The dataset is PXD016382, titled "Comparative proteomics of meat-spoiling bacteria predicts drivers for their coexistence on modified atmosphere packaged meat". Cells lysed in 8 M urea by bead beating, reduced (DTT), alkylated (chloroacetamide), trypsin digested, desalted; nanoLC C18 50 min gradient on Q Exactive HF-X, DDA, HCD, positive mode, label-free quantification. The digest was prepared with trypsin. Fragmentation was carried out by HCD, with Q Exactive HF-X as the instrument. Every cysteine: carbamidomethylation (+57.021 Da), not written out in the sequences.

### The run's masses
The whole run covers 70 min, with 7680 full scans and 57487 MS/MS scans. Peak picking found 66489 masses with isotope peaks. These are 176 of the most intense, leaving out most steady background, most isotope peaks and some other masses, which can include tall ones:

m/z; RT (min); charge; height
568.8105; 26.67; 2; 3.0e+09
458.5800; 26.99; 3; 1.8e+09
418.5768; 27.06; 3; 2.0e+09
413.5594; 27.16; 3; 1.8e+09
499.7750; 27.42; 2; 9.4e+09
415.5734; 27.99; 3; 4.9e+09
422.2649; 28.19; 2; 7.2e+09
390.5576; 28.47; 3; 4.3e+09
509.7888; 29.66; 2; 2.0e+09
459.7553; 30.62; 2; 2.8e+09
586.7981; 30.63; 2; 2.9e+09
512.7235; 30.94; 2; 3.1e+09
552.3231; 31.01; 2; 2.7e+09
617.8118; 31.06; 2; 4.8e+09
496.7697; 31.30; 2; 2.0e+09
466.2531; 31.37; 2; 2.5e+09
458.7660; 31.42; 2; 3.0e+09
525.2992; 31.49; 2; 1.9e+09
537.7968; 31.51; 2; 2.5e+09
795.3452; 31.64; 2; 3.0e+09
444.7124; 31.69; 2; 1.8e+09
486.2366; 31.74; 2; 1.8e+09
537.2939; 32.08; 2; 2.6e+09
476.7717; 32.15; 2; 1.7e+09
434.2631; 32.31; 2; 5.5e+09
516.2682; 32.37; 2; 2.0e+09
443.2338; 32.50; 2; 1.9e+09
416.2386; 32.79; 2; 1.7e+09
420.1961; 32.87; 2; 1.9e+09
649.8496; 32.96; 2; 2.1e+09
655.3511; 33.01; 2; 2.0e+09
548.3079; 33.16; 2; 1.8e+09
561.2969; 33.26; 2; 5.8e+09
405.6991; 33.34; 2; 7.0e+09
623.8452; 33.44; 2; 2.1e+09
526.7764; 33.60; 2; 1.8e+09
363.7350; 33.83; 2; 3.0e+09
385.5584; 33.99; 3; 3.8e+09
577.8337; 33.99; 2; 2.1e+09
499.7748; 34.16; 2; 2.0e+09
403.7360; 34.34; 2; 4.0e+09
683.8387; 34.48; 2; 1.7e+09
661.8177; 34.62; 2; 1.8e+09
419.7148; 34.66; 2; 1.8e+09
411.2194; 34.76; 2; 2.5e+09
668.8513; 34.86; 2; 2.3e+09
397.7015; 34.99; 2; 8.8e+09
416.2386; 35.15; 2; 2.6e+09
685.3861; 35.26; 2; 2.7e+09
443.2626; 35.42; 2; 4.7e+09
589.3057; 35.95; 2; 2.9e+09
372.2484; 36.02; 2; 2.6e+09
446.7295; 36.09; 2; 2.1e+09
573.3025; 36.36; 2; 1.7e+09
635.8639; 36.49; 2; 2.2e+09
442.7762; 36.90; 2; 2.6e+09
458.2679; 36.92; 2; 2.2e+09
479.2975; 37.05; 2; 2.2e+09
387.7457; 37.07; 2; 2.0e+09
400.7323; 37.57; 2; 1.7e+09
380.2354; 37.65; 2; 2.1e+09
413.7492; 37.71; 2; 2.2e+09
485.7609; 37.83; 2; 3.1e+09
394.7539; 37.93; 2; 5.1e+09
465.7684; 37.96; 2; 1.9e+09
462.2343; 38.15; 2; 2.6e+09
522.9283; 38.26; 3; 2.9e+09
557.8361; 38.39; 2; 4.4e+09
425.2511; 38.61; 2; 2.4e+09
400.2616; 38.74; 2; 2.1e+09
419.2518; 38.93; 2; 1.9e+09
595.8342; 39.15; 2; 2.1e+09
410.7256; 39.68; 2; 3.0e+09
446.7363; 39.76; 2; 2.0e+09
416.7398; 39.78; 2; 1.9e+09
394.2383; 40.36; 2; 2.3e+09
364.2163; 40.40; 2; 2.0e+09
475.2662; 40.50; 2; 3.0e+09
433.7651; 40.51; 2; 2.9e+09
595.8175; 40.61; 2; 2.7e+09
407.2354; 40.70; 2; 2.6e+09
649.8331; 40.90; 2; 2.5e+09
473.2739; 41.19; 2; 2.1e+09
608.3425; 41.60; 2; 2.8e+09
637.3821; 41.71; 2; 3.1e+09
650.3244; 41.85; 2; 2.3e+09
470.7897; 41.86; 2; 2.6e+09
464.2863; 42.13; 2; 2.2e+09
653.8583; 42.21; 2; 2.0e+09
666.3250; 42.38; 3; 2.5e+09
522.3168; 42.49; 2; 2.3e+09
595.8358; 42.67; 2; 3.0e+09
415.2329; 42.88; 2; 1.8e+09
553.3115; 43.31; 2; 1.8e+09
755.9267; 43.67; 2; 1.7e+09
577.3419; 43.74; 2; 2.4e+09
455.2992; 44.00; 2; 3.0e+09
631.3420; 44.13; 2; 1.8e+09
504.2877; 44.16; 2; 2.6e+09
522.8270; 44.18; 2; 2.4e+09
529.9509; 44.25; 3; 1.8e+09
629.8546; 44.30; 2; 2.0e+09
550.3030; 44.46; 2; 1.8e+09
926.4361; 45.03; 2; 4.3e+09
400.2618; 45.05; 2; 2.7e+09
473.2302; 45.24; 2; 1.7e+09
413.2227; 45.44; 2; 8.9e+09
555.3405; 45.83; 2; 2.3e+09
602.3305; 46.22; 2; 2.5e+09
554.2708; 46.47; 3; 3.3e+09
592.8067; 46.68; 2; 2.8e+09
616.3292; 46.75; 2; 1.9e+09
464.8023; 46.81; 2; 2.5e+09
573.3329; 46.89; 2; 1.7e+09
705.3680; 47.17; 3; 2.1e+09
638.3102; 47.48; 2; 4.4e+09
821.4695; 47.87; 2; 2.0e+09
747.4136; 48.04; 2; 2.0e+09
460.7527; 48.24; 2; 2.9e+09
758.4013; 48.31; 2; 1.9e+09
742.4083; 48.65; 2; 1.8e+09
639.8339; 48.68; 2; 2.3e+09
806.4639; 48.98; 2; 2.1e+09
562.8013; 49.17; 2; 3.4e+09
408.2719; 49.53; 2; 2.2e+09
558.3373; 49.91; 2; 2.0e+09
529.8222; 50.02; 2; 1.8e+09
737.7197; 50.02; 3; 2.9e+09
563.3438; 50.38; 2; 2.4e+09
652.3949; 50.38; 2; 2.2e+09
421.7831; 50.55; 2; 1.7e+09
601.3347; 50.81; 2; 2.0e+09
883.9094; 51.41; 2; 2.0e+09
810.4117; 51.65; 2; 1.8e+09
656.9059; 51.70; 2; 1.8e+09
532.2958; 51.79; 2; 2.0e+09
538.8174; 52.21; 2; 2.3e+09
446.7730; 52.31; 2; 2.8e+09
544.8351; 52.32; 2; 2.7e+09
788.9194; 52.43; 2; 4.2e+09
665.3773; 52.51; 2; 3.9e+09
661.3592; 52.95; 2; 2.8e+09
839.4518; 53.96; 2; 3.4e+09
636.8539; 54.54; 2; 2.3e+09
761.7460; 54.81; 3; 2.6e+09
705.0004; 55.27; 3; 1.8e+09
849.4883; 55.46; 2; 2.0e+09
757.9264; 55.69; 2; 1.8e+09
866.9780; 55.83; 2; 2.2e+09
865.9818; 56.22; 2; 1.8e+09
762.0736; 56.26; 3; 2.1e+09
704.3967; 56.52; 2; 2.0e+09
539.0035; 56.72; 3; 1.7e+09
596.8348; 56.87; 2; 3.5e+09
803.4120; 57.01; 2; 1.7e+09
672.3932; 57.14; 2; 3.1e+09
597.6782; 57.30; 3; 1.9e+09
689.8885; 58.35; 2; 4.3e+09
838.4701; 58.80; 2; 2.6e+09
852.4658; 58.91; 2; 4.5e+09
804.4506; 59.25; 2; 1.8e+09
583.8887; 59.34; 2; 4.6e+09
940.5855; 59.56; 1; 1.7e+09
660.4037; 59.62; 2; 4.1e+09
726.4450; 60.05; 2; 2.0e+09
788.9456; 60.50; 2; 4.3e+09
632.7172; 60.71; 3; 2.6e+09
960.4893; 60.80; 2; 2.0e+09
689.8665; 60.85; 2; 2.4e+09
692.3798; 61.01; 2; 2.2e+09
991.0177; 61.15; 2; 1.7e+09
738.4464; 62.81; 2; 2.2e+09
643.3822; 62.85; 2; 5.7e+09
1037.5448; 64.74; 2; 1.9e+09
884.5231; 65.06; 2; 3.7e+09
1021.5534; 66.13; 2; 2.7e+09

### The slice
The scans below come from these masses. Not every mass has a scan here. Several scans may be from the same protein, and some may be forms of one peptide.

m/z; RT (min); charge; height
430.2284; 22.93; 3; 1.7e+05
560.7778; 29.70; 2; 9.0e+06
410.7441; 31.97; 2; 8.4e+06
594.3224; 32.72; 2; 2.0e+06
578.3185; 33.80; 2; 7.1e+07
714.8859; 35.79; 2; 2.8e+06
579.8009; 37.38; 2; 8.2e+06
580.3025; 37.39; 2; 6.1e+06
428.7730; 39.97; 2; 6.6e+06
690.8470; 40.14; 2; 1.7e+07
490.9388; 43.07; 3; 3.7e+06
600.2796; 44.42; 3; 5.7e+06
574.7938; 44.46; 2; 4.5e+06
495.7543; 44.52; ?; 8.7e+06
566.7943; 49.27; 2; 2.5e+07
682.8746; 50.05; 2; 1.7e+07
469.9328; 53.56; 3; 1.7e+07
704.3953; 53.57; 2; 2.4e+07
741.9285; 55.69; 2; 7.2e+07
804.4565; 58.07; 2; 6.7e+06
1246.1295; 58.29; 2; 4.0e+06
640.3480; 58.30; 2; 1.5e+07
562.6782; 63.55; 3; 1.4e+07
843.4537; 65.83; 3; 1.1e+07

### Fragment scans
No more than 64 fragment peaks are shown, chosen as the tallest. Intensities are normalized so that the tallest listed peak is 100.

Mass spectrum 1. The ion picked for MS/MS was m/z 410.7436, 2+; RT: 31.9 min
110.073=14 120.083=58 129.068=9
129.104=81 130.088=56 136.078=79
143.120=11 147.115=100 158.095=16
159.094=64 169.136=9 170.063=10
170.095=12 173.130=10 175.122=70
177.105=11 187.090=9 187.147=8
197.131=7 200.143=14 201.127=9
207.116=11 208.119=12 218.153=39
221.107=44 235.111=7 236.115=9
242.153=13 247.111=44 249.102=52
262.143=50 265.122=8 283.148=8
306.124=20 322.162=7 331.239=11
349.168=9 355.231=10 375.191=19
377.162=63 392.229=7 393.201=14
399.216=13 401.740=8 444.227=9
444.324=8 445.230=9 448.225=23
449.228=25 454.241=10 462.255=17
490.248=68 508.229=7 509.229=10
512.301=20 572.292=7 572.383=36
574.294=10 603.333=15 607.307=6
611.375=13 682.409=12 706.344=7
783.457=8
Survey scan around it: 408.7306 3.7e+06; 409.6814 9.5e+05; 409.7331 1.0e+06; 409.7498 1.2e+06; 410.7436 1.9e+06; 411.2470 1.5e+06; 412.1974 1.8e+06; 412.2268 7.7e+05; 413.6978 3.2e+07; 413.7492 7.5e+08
Candidate: [Gln->pyro-Glu]-QHGALLAK [0.99]
Protein: Low specificity L-threonine aldolase (CNY62_00475, A0A1D2LK26)
Fragment matches: imm(H) (110.073), y1-H2O (129.104), y1-NH3 (130.088), y1 (147.115), y2-H2O (200.143), y2-NH3 (201.127), y2 (218.153), a2 (221.107), internal GAL (242.153), b2 (249.102), b3 (306.124), y3 (331.239), a4 (349.168), b4 (377.162), prec-H2O++ (401.740), y4 (444.324), a5 (462.255), b5 (490.248), y6 (572.383), b6 (603.333)

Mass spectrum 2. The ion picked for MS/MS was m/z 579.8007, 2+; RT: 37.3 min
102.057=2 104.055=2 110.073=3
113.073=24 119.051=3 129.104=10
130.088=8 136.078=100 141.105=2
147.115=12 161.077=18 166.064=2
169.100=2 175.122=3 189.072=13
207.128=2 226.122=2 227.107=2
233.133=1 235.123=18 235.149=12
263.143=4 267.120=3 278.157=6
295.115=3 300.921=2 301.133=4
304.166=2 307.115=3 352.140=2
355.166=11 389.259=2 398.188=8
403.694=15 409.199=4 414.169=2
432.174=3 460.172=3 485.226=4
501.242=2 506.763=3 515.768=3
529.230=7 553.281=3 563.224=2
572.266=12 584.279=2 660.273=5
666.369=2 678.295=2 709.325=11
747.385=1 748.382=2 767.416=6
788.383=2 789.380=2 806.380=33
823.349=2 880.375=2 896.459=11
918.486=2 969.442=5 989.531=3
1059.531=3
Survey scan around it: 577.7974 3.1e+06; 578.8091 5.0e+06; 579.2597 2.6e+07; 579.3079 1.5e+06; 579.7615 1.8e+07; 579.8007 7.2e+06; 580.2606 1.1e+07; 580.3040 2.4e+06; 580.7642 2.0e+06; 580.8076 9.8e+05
Candidate: VYETLNYTR [0.99]
Protein: LysR family transcriptional regulator (BTBSAS_80105, A0A1D2JXI8)
Fragment matches: imm(E) (102.057), imm(Y) (136.078), y1 (175.122), a2 (235.149), b2 (263.143), y4 (553.281), y5 (666.369), y6 (767.416), y7 (896.459), y8 (1059.531)
Probable co-eluting peptide: GMYPHYMMK/2 at m/z 579.26, with y1 (147.115), b2 (189.072), y2 (278.157), b3 (352.140), y3 (409.199), y4 (572.266), y5 (709.325), y6 (806.380), y7 (969.442)

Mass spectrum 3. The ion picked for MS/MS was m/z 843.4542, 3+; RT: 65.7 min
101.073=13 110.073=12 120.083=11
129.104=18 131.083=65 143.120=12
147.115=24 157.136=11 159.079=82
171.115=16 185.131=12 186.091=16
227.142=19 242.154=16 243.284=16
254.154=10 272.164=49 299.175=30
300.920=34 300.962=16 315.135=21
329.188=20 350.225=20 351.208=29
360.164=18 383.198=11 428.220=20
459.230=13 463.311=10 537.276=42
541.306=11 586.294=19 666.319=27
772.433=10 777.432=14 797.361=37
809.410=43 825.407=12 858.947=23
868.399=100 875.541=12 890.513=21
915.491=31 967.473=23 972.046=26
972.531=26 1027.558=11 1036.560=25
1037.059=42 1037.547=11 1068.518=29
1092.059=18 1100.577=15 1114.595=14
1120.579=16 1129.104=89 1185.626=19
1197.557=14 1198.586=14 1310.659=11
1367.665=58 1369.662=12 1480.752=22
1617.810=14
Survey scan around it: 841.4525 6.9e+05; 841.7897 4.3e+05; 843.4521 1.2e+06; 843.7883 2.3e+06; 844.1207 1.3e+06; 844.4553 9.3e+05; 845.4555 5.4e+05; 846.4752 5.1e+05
Candidate: SALGQEILVHIGLETVAMEGEGFK [0.99]
Protein: PTS glucose transporter subunit IIA (ypqE, A0A1D2KY84)
Fragment matches: imm(Q) (101.073), imm(H) (110.073), imm(F) (120.083), y1-H2O (129.104), a2 (131.083), internal LG-CO (143.120), y1 (147.115), internal AL-CO (157.136), b2 (159.079), internal LG (171.115), internal AL (185.131), internal GQ (186.091), internal ALG (242.154), b3-H2O (254.154), b3 (272.164), internal LGQ (299.175), internal GQE (315.135), b4 (329.188), internal LVH (350.225), y3 (351.208), internal LGQE (428.220), internal ILVH (463.311), y5 (537.276), b6 (586.294), y6 (666.319), b15-H2O++ (772.433), y7 (797.361), y15++ (809.410), y16++ (858.947), y8 (868.399), y17++ (915.491), y9 (967.473), y18++ (972.046), y19-H2O++ (1027.558), y19++ (1036.560), y19++ iso1 (1037.059), y10 (1068.518), y20-NH3++ (1092.059), y20++ (1100.577), y21-NH3++ (1120.579), y21++ (1129.104), y22++ (1185.626), y11 (1197.557), y12 (1310.659), y13 (1367.665), y14 (1480.752), y15 (1617.810)

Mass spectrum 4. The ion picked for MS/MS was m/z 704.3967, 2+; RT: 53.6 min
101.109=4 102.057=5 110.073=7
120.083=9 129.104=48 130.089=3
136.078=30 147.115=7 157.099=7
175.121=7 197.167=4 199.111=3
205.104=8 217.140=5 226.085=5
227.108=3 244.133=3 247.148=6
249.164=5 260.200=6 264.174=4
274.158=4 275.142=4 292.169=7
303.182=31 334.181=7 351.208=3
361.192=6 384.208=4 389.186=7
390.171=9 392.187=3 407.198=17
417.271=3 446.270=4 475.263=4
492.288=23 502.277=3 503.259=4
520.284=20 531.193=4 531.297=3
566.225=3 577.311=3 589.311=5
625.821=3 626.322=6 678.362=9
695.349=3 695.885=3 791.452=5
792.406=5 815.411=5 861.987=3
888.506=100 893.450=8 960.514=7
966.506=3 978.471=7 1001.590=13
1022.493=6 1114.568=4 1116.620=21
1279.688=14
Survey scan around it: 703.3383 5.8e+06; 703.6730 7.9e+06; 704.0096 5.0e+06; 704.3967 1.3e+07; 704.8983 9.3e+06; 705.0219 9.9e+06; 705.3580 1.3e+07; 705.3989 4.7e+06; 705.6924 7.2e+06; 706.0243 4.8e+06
Candidate: KYDIPLFIDGAR [0.99]
Protein: Low specificity L-threonine aldolase (CNY62_00475, A0A1D2LK26)
Fragment matches: a1 (101.109), imm(F) (120.083), imm(Y) (136.078), y1 (175.121), a2 (264.174), b2-H2O (274.158), b2-NH3 (275.142), b2 (292.169), y3 (303.182), b3-H2O (389.186), b3-NH3 (390.171), internal YDI (392.187), b3 (407.198), a4 (492.288), b4-H2O (502.277), b4-NH3 (503.259), b4 (520.284), y5 (531.297), y6 (678.362), prec-NH3++ (695.885), y7 (791.452), y8 (888.506), y9 (1001.590), y10 (1116.620), y11 (1279.688)
Probable co-eluting peptide: TMDKLPEYLETNTMADLK/3 at m/z 705.02, with y1 (147.115), y2 (260.200), y4 (446.270), y5 (577.311), b5 (589.311), y7 (792.406), b7 (815.411), y8 (893.450), b8 (978.471), y9 (1022.493)

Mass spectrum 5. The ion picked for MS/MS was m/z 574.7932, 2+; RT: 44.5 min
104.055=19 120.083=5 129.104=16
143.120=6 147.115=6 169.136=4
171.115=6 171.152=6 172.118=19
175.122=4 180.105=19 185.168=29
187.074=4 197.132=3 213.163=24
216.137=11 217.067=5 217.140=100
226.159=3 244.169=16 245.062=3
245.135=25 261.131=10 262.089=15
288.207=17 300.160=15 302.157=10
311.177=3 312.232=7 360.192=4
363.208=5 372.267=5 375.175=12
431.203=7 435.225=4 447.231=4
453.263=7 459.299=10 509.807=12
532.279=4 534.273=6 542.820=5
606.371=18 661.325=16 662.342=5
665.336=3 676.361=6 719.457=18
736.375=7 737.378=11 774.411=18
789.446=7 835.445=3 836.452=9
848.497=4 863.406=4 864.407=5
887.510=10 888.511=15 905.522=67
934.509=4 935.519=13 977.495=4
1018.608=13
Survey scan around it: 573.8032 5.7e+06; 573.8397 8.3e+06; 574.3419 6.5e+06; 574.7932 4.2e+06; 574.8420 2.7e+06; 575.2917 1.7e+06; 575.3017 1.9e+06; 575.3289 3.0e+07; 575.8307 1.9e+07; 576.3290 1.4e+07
Candidate: M[Oxidation]NLIEEDLR [0.90]
Protein: GNAT family N-acetyltransferase (BTBSAS_120059, A0A1D2JQN5)
Fragment matches: imm(M) (104.055), y1 (175.122), b2-NH3 (245.062), b2 (262.089), y2 (288.207), b3-CH4SO (311.177), b3 (375.175), y4 (532.279), y5 (661.325), y6 (774.411)
Probable co-eluting peptide: MLGELFSKPK/2 at m/z 575.33, with y1 (147.115), y2 (244.169), b2 (245.135), b3 (302.157), y3 (372.267), b4 (431.203), y4 (459.299), y5 (606.371), y6 (719.457), y7 (848.497), y8 (905.522), y9 (1018.608)

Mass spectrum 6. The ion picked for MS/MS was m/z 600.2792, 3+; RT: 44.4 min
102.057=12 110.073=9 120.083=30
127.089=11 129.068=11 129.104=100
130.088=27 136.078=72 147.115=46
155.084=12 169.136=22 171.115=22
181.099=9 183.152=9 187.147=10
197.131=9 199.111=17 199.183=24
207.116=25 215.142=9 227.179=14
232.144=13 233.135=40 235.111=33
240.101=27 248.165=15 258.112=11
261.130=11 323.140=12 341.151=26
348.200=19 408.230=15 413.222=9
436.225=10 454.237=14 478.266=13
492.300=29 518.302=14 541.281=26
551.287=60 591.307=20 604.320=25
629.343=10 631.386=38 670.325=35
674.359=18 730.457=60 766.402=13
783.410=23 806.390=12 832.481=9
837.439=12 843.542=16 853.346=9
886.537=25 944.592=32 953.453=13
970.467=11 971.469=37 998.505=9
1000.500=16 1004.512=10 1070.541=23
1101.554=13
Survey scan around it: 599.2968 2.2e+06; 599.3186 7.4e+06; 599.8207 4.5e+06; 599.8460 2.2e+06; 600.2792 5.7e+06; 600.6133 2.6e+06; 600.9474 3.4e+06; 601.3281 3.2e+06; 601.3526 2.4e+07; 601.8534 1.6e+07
Candidate: M[Oxidation]ISFENDYLEGAHEK [0.99]
Protein: Low specificity L-threonine aldolase (CNY62_00475, A0A1D2LK26)
Fragment matches: imm(E) (102.057), imm(H) (110.073), imm(F) (120.083), y1-H2O (129.104), y1-NH3 (130.088), imm(Y) (136.078), y1 (147.115), b2-CH4SO (197.131), y3++ (207.116), a2 (233.135), internal EGA-H2O (240.101), internal EGA (258.112), b2 (261.130), y3 (413.222), y5 (541.281), y6 (670.325), y7 (783.410), b7 (853.346)

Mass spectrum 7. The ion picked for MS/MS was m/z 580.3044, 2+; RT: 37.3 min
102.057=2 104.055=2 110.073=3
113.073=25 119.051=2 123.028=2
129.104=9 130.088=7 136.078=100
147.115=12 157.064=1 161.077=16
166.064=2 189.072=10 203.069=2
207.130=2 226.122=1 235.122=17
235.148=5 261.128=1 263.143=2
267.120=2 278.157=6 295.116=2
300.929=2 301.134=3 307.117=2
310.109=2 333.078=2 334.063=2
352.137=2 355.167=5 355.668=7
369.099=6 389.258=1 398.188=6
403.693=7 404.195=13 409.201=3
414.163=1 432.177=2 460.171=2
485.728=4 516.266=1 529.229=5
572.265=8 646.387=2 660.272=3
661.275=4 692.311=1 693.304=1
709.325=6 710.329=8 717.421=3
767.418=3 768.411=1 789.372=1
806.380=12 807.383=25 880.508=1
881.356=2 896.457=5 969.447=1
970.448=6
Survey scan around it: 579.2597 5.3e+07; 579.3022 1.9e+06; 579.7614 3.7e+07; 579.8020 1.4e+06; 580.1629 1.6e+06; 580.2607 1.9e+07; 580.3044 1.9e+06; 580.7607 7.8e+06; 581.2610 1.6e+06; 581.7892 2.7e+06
Candidate: not identified

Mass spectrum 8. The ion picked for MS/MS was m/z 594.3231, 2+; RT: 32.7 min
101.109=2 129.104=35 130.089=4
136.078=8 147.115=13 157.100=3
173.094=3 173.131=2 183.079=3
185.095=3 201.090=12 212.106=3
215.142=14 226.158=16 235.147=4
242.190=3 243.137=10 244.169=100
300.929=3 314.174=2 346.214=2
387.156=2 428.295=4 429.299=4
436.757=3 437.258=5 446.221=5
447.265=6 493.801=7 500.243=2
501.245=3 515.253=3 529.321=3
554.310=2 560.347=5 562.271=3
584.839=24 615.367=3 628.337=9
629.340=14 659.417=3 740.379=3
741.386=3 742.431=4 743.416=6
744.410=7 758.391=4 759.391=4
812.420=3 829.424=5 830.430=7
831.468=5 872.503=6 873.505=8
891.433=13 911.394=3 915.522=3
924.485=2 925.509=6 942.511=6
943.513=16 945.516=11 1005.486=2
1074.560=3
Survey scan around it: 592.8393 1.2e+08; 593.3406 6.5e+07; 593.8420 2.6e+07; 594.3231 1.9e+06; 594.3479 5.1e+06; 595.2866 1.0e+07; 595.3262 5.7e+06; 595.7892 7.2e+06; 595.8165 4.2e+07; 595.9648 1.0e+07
Candidate: LENGDVITAQK [0.90]
Protein: Phosphotransferase (BTBSAS_100028, A0A1D2KV45)
Fragment matches: imm(K) (101.109), y1-H2O (129.104), y1-NH3 (130.089), y1 (147.115), a2 (215.142), b2 (243.137), y3 (346.214), y4 (447.265), y5 (560.347), y6 (659.417), b7 (741.386), y8 (831.468), y9 (945.516), y10 (1074.560)

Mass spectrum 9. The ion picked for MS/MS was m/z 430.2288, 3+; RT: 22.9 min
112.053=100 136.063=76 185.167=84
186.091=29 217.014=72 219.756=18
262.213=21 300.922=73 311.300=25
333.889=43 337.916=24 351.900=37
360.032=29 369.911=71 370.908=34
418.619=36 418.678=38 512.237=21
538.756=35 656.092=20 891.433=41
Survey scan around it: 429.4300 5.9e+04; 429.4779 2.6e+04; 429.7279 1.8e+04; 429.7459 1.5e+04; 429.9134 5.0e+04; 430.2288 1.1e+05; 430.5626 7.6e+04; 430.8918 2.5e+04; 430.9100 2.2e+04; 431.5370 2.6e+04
Candidate: unidentified

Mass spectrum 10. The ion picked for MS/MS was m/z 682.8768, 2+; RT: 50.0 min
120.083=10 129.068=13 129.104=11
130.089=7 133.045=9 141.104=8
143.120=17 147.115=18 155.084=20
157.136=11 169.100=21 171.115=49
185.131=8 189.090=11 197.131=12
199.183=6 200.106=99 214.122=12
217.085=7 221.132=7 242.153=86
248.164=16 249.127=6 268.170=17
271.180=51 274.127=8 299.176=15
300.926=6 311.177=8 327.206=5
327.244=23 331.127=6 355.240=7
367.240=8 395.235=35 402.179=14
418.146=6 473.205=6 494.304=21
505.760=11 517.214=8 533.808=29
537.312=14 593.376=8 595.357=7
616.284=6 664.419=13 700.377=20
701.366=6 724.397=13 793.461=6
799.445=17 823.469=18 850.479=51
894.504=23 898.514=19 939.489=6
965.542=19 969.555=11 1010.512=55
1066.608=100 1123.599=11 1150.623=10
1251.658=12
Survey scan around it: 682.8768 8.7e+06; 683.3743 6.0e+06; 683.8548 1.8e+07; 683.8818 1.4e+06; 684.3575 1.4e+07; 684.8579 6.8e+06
Candidate: IGALCGEAVVFTK [0.99]
Protein: Low specificity L-threonine aldolase (CNY62_00475, A0A1D2LK26)
Fragment matches: imm(F) (120.083), y1-H2O (129.104), y1-NH3 (130.089), imm(C(cam)) (133.045), a2 (143.120), y1 (147.115), b2 (171.115), b3 (242.153), y2 (248.164), a4 (327.244), b4 (355.240), y3 (395.235), internal CGEA (418.146), y4 (494.304), y9++ (505.760), y5 (593.376), y6 (664.419), y7 (793.461), y8 (850.479), y9 (1010.512), y10 (1123.599), y12 (1251.658)
Probable co-eluting peptide: AGAVPAVVYGYGIK/2 at m/z 682.89, with b2 (129.068), b3 (200.106), b4 (299.176), y5 (537.312), y6 (700.377), y7 (799.445), y8 (898.514), y9 (969.555), y10 (1066.608)

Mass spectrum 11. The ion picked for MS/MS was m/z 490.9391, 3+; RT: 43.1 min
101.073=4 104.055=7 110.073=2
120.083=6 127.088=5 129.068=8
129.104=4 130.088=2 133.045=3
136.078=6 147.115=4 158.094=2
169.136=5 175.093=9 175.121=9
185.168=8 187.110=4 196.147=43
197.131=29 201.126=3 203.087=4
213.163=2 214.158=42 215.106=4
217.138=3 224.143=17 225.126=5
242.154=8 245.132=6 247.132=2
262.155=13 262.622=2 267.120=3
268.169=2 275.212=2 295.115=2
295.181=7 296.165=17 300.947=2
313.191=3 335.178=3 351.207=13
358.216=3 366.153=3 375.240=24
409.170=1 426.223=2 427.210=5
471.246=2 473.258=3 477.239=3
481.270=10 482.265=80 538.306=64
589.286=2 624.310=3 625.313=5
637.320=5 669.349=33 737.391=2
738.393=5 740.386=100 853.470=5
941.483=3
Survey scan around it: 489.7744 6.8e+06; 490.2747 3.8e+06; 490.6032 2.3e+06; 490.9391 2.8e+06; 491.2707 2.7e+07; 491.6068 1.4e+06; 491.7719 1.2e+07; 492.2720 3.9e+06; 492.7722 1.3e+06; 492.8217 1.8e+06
Candidate: unidentified

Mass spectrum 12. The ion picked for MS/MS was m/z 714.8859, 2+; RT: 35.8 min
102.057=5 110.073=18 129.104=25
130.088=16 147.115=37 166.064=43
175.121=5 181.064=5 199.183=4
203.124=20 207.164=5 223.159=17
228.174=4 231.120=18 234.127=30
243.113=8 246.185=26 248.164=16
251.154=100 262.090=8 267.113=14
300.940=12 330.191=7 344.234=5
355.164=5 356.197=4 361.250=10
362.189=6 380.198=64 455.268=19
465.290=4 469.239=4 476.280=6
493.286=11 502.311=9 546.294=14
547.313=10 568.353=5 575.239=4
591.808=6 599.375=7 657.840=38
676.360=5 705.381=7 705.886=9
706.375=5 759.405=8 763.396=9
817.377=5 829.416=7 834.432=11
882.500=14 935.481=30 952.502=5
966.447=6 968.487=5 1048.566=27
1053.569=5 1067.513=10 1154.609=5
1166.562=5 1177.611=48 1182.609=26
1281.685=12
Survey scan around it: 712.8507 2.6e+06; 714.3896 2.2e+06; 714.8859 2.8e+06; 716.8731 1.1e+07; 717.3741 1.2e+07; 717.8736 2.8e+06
Candidate: IHEITASEADITK isolated at M+1 [0.99]
Protein: LysR family transcriptional regulator (BTBSAS_80105, A0A1D2JXI8)
Fragment matches: imm(E) (102.057), imm(H) (110.073), y1-H2O (129.104), y1-NH3 (130.088), y1 (147.115), a2 (223.159), y2 (248.164), b2 (251.154), internal HE (267.113), y3 (361.250), b3-H2O (362.189), b3 (380.198), a4 (465.290), y4 (476.280), b4 (493.286), y5 (547.313), y12++ (657.840), y6 (676.360), prec-H2O++ (705.381), prec-H2O++ iso1 (705.886), y7 (763.396), y8 (834.432), y9 (935.481), y10 (1048.566), b10 (1067.513), y11 (1177.611)

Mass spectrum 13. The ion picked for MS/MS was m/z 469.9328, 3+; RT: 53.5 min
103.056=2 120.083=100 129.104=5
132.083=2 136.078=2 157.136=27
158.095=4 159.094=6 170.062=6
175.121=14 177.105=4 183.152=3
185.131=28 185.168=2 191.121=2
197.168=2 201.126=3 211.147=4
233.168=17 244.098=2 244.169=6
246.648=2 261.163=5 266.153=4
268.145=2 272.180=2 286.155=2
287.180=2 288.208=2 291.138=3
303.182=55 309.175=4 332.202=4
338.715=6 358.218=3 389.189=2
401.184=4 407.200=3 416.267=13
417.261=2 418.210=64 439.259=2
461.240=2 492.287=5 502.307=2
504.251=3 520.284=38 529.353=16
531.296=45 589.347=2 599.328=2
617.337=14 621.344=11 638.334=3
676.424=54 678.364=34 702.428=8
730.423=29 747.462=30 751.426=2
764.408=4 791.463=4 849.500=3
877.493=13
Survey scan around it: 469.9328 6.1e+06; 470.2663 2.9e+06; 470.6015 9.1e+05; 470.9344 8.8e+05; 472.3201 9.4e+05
The same neutral mass as scan 4, in a different charge state and at about the same time. The peaks in common include scan 4's b3, b4, y1, y3, y5 and y6.
Candidate: KYDIPLFIDGAR [0.99]
Protein: Low specificity L-threonine aldolase (CNY62_00475, A0A1D2LK26)
Fragment matches: imm(F) (120.083), imm(Y) (136.078), y1-NH3 (158.095), y1 (175.121), internal IP-CO (183.152), internal IP (211.147), internal LF-CO (233.168), internal DGA (244.098), internal LF (261.163), y5++ (266.153), y3-NH3 (286.155), y3 (303.182), b5++ (309.175), internal PLF (358.218), b3-H2O (389.189), y4-NH3 (401.184), b3 (407.200), y4 (418.210), internal DIPL (439.259), a4 (492.287), b4 (520.284), y5 (531.296), b5-H2O (599.328), b5 (617.337), y6 (678.364), a6 (702.428), b6 (730.423), a7 (849.500), b7 (877.493)

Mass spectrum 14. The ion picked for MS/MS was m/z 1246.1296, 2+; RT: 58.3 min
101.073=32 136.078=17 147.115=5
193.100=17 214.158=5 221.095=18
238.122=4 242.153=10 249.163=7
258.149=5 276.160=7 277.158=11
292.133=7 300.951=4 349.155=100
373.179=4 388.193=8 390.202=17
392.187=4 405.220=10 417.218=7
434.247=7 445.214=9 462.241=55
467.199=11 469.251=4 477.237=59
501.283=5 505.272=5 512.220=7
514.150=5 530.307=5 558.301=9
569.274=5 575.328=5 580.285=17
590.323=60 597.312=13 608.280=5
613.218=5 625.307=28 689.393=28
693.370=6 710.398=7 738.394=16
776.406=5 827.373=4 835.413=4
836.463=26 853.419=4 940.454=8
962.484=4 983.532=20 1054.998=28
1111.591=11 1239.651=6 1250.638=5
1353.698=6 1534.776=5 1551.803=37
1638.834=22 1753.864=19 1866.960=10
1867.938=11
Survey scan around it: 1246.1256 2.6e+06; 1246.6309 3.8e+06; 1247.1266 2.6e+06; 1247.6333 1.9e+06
Candidate: GYQLYLDSPTNQQFFVLSNEK [0.99]
Protein: Low specificity L-threonine aldolase (CNY62_00475, A0A1D2LK26)
Fragment matches: imm(Q) (101.073), imm(Y) (136.078), y1 (147.115), a2 (193.100), internal QL-CO (214.158), b2 (221.095), internal QL (242.153), internal LY-CO (249.163), y2-H2O (258.149), y2 (276.160), internal LY (277.158), internal YQ (292.133), b3 (349.155), y3-NH3 (373.179), y3 (390.202), internal YLD (392.187), internal YQL (405.220), a4 (434.247), b4-NH3 (445.214), b4 (462.241), y4 (477.237), internal LYLD (505.272), internal PTNQQ (569.274), y5 (590.323), a5 (597.312), b5-NH3 (608.280), b5 (625.307), y6 (689.393), a6 (710.398), b6 (738.394), y13++ (776.406), b7-H2O (835.413), y7 (836.463), b7 (853.419), b8 (940.454), y8 (983.532), y9 (1111.591), y10 (1239.651), y11 (1353.698), y13-NH3 (1534.776), y13 (1551.803), y14 (1638.834), y15 (1753.864), y16 (1866.960)

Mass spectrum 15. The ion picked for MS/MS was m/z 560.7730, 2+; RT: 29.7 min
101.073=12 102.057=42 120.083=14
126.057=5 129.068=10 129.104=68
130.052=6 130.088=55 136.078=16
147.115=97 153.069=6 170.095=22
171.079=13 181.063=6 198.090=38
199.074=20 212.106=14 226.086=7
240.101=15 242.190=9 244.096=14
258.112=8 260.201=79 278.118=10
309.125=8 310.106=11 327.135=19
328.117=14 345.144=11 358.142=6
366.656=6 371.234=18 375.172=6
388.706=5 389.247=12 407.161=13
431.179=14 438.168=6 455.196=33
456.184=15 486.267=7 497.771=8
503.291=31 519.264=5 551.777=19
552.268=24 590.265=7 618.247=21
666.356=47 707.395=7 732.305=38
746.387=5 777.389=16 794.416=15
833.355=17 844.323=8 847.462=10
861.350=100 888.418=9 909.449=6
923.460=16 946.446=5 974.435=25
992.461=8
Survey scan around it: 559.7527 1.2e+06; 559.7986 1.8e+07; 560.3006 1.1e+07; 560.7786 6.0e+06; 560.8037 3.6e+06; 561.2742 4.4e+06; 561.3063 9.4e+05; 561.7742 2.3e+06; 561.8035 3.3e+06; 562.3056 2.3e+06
Candidate: none found

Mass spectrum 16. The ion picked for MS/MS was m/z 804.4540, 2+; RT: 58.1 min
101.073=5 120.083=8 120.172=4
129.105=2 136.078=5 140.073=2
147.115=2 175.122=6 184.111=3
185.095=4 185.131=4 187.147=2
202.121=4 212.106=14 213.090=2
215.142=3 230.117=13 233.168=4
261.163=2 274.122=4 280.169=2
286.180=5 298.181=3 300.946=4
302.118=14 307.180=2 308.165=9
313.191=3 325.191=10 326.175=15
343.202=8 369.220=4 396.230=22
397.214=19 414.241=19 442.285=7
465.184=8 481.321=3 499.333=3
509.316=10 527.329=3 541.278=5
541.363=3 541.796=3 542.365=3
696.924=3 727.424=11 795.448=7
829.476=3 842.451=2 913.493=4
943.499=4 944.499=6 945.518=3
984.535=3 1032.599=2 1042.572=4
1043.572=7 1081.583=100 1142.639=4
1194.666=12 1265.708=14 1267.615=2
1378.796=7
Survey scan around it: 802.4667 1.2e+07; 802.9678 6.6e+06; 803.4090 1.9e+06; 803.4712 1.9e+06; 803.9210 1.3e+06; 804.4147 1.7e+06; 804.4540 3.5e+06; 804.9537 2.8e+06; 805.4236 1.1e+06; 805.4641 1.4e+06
Candidate: QTIALPAADYLYIR [0.99]
Protein: LysR family transcriptional regulator (BTBSAS_80105, A0A1D2JXI8)
Fragment matches: a1 (101.073), imm(Y) (136.078), y1 (175.122), internal IA (185.131), internal TI-CO (187.147), a2 (202.121), b2-H2O (212.106), b2-NH3 (213.090), internal TI (215.142), b2 (230.117), internal TIA (286.180), b3-H2O (325.191), b3-NH3 (326.175), b3 (343.202), b4-H2O (396.230), b4-NH3 (397.214), b4 (414.241), a5 (499.333), b5-H2O (509.316), b5 (527.329), y5 (727.424), prec-H2O++ (795.448), y6 (842.451), y7 (913.493), y8 (984.535), y9 (1081.583), y10 (1194.666), y11 (1265.708), y12 (1378.796)
Probable co-eluting peptide: DWYVVDATDVPLGR/2 at m/z 803.41, with b2 (302.118), y4 (442.285), b3 (465.184), y9 (943.499), y10 (1042.572)

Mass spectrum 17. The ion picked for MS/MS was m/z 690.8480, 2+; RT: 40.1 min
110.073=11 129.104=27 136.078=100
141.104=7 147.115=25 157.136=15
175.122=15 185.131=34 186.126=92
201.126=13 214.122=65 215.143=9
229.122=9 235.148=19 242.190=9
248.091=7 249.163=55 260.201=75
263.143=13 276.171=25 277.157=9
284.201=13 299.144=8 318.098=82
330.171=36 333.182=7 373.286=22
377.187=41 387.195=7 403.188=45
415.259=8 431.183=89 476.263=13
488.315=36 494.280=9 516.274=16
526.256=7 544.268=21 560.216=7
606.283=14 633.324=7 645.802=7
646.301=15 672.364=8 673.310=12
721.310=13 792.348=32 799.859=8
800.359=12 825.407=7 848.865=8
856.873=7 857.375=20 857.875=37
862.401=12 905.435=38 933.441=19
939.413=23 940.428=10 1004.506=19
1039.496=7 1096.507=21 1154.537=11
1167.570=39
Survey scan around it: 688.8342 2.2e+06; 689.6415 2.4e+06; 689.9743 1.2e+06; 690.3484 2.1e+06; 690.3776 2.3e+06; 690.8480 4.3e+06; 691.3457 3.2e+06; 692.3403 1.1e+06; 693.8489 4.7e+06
Candidate: ALVYANDSEEIR isolated at M+1 [0.70] or something else [0.30]
Protein: Ribonucleoside hydrolase RihC (CNY62_00340, A0A1D2KV14), if the peptide is right
Fragment matches: imm(Y) (136.078), a2 (157.136), y1 (175.122), b2 (185.131), b3 (284.201), y5 (633.324), y7 (862.401), y8 (933.441), y9 (1096.507)

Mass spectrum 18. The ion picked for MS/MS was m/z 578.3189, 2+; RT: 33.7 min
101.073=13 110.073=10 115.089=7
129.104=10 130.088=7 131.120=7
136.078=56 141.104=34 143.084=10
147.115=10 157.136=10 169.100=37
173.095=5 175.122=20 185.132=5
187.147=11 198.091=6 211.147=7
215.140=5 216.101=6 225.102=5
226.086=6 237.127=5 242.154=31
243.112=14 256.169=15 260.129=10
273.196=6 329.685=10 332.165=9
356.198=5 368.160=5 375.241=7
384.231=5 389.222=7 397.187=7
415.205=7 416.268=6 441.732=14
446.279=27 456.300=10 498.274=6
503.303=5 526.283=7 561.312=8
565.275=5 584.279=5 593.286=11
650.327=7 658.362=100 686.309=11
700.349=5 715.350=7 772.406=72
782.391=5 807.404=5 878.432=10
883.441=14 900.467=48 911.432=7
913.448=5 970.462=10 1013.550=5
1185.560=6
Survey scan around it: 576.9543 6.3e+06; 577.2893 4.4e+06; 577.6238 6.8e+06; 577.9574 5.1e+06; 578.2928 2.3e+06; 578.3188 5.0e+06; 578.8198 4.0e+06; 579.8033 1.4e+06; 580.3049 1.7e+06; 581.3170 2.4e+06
Candidate: AAIQNPDASIR [0.99]
Protein: Low specificity L-threonine aldolase (CNY62_00475, A0A1D2LK26)
Fragment matches: imm(Q) (101.073), a2 (115.089), b2 (143.084), internal AI-CO (157.136), y1 (175.122), internal AI (185.132), internal IQ (242.154), internal QN (243.112), b3 (256.169), y6++ (329.685), internal IQN (356.198), y3 (375.241), b4 (384.231), y8-H2O++ (441.732), y4 (446.279), b5 (498.274), y5 (561.312), y6 (658.362), y7 (772.406), y8-NH3 (883.441), y8 (900.467), y9 (1013.550)

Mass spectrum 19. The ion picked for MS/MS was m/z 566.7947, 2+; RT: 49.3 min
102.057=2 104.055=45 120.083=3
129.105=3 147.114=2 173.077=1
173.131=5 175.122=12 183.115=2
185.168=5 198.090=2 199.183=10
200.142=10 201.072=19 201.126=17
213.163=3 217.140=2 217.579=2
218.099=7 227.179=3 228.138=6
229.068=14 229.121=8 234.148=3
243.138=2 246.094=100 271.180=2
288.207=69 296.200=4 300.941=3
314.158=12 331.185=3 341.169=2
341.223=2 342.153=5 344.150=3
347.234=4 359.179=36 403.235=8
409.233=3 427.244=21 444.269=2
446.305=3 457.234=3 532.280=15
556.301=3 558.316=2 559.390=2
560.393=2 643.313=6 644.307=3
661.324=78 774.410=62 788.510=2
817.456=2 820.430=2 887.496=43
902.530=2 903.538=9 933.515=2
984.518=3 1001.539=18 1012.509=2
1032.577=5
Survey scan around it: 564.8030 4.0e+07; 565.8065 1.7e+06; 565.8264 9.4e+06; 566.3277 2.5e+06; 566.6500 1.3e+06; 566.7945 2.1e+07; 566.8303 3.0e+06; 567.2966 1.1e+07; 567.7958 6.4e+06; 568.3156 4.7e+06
Against scan 5, the neutral mass is about 16.00 Da lighter. Recurring here: scan 5's y1, y2, y4, y5 and y6. Moved by the same mass: that scan's b2 to 246.094, b3 to 359.179.
Candidate: MNLIEEDLR [0.99]
Protein: GNAT family N-acetyltransferase (BTBSAS_120059, A0A1D2JQN5)
Fragment matches: imm(E) (102.057), imm(M) (104.055), y1 (175.122), internal LI-CO (199.183), internal NL-CO (200.142), a2 (218.099), internal LI (227.179), internal NL (228.138), b2-NH3 (229.068), internal IE (243.138), b2 (246.094), y2-NH3 (271.180), y2 (288.207), a3 (331.185), b3-H2O (341.169), internal NLI (341.223), b3-NH3 (342.153), b3 (359.179), y3 (403.235), y4 (532.280), y5-H2O (643.313), y5 (661.324), y6 (774.410), y7 (887.496), y8-NH3 (984.518), y8 (1001.539)
Probable co-eluting peptide: VEDDLIVLSK/2 at m/z 565.83, with y1 (147.114), b2 (229.121), y2 (234.148), b3 (344.150), y3 (347.234), y4 (446.305), y5 (559.390), y8 (902.530)

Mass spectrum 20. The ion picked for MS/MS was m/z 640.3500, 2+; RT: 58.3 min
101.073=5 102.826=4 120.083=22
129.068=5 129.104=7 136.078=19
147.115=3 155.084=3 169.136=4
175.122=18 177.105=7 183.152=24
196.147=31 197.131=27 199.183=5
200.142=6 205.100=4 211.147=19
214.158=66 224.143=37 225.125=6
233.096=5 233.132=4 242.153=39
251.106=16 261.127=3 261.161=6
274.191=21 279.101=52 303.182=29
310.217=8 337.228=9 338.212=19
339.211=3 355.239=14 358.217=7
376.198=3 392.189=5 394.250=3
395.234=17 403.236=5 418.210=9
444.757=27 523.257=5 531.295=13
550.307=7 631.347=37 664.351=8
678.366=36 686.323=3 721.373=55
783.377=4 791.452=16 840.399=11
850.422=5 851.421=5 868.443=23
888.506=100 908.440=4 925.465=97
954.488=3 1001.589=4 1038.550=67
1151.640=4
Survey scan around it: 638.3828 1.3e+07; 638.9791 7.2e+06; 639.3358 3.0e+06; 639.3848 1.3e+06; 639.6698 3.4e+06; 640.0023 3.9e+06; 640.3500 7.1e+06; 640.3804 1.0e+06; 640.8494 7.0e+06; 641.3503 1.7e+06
Against scan 13, this peptide measures about 128.09 Da lighter. Recurring here: that scan's y1, y3, y4, y5 and y6. Shifted by that mass: that scan's b3 to 279.101 (b2 here), b4 to 392.189 (b3 here).
Candidate: YDIPLFIDGAR [0.99]
Protein: Low specificity L-threonine aldolase (CNY62_00475, A0A1D2LK26)
Fragment matches: imm(F) (120.083), imm(Y) (136.078), y1 (175.122), a2 (251.106), b2 (279.101), y3 (303.182), internal PLF (358.217), b3 (392.189), y4 (418.210), y8++ (444.757), y5 (531.295), prec-H2O++ (631.347), y6 (678.366), y7 (791.452), y8 (888.506), y9 (1001.589)

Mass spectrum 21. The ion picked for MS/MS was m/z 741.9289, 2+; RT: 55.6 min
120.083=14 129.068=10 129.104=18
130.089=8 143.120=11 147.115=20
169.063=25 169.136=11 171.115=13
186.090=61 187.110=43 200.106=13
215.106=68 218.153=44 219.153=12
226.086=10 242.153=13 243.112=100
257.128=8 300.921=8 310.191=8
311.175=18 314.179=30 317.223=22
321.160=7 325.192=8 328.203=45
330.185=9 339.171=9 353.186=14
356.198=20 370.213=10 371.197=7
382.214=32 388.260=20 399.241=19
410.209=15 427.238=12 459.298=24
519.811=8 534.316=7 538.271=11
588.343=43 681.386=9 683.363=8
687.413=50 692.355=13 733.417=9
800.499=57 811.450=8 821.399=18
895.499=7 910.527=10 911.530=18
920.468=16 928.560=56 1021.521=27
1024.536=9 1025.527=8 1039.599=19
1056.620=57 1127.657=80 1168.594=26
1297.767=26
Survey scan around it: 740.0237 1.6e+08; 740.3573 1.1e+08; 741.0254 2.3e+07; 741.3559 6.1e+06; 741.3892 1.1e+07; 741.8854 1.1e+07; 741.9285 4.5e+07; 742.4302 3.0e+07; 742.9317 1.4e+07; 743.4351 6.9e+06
Candidate: GQGLAQQLVEAAVAK [0.99]
Protein: GNAT family N-acetyltransferase (BTBSAS_120059, A0A1D2JQN5)
Fragment matches: y1-H2O (129.104), y1-NH3 (130.089), internal GL-CO (143.120), y1 (147.115), b2-NH3 (169.063), internal GL (171.115), b2 (186.090), internal AQ (200.106), y2 (218.153), b3-NH3 (226.086), internal QL (242.153), b3 (243.112), internal QQ (257.128), y3 (317.223), a4 (328.203), b4-NH3 (339.171), b4 (356.198), internal QQL (370.213), internal VEAA (371.197), y4 (388.260), a5 (399.241), b5-NH3 (410.209), b5 (427.238), y5 (459.298), y10-H2O++ (519.811), b6-NH3 (538.271), y6 (588.343), b7 (683.363), y7 (687.413), prec-NH3++ (733.417), y8 (800.499), y9-NH3 (911.530), y9 (928.560), y10-NH3 (1039.599), y10 (1056.620), y11 (1127.657), y13 (1297.767)
Probable co-eluting peptide: DVVFTVESTLDEK/2 at m/z 741.39, with b2 (215.106), y6 (692.355), y7 (821.399), y8 (920.468), y9 (1021.521), y10 (1168.594)

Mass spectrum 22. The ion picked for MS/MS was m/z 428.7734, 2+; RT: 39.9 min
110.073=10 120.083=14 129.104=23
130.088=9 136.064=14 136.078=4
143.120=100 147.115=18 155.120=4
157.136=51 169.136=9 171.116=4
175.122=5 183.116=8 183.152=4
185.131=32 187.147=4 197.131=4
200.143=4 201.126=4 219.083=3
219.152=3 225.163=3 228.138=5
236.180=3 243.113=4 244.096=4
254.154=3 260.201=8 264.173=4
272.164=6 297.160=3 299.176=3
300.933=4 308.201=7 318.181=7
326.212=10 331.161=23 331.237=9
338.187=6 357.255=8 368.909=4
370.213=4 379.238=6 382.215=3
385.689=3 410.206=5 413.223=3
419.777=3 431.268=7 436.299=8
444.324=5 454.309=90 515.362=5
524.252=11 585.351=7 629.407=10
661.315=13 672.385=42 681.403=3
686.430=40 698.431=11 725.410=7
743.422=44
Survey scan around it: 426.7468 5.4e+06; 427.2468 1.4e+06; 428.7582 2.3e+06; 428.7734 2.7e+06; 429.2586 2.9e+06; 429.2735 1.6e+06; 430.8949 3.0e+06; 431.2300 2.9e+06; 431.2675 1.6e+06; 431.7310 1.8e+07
Candidate: QVVQAAIK [0.70] or GIQAGGILK [0.10] or something else [0.20]
More than one sequence is compatible with the scan.
Protein: ATP-dependent RecD2 DNA helicase (recD2, A0AB35G0G6, Leuconostoc gelidum), if the peptide is right
Fragment matches, assuming the first: y1-H2O (129.104), y1-NH3 (130.088), y1 (147.115), a2 (200.143), b2 (228.138), y2 (260.201), y3 (331.237), y6 (629.407)

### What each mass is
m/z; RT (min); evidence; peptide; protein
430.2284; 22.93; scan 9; unassigned; -
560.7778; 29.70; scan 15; unassigned; -
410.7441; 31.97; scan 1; [Gln->pyro-Glu]-QHGALLAK; Low specificity L-threonine aldolase (A0A1D2LK26)
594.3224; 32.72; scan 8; LENGDVITAQK; Phosphotransferase (A0A1D2KV45)
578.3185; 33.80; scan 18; AAIQNPDASIR; Low specificity L-threonine aldolase (A0A1D2LK26)
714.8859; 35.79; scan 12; IHEITASEADITK isolated at M+1; LysR family transcriptional regulator (A0A1D2JXI8)
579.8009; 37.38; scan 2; VYETLNYTR; LysR family transcriptional regulator (A0A1D2JXI8)
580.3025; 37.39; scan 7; unassigned; -
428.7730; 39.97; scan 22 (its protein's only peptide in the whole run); QVVQAAIK (uncertain); recD2, if the peptide is right (rests on one peptide)
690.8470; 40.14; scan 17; ALVYANDSEEIR isolated at M+1 (uncertain); Ribonucleoside hydrolase RihC (A0A1D2KV14), if the peptide is right
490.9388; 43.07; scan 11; unassigned; -
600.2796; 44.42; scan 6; M[Oxidation]ISFENDYLEGAHEK; Low specificity L-threonine aldolase (A0A1D2LK26)
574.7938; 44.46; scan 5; M[Oxidation]NLIEEDLR; GNAT family N-acetyltransferase (A0A1D2JQN5)
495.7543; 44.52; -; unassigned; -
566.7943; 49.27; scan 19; MNLIEEDLR; GNAT family N-acetyltransferase (A0A1D2JQN5)
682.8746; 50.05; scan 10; IGALCGEAVVFTK; Low specificity L-threonine aldolase (A0A1D2LK26)
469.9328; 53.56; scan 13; KYDIPLFIDGAR; Low specificity L-threonine aldolase (A0A1D2LK26)
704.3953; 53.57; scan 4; KYDIPLFIDGAR; Low specificity L-threonine aldolase (A0A1D2LK26)
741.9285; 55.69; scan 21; GQGLAQQLVEAAVAK; GNAT family N-acetyltransferase (A0A1D2JQN5)
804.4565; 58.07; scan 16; QTIALPAADYLYIR; LysR family transcriptional regulator (A0A1D2JXI8)
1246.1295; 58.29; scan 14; GYQLYLDSPTNQQFFVLSNEK; Low specificity L-threonine aldolase (A0A1D2LK26)
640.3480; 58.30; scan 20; YDIPLFIDGAR; Low specificity L-threonine aldolase (A0A1D2LK26)
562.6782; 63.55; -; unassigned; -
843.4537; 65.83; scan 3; SALGQEILVHIGLETVAMEGEGFK; ypqE

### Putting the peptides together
- Scans 1, 4, 6, 10, 13, 14, 18 and 20: 7 peptides of Low specificity L-threonine aldolase (CNY62_00475, A0A1D2LK26). These scans cover residues 1-15, 46-56, 165-176, 207-219, 232-239 and 278-298 of its 341 residues.
- Scans 2, 12 and 16: 3 peptides of LysR family transcriptional regulator (BTBSAS_80105, A0A1D2JXI8). These scans cover residues 12-20, 54-67 and 82-94 of its 95 residues.
- Scans 5, 19 and 21: 2 peptides of GNAT family N-acetyltransferase (BTBSAS_120059, A0A1D2JQN5). These scans cover residues 1-9 and 46-60 of its 91 residues.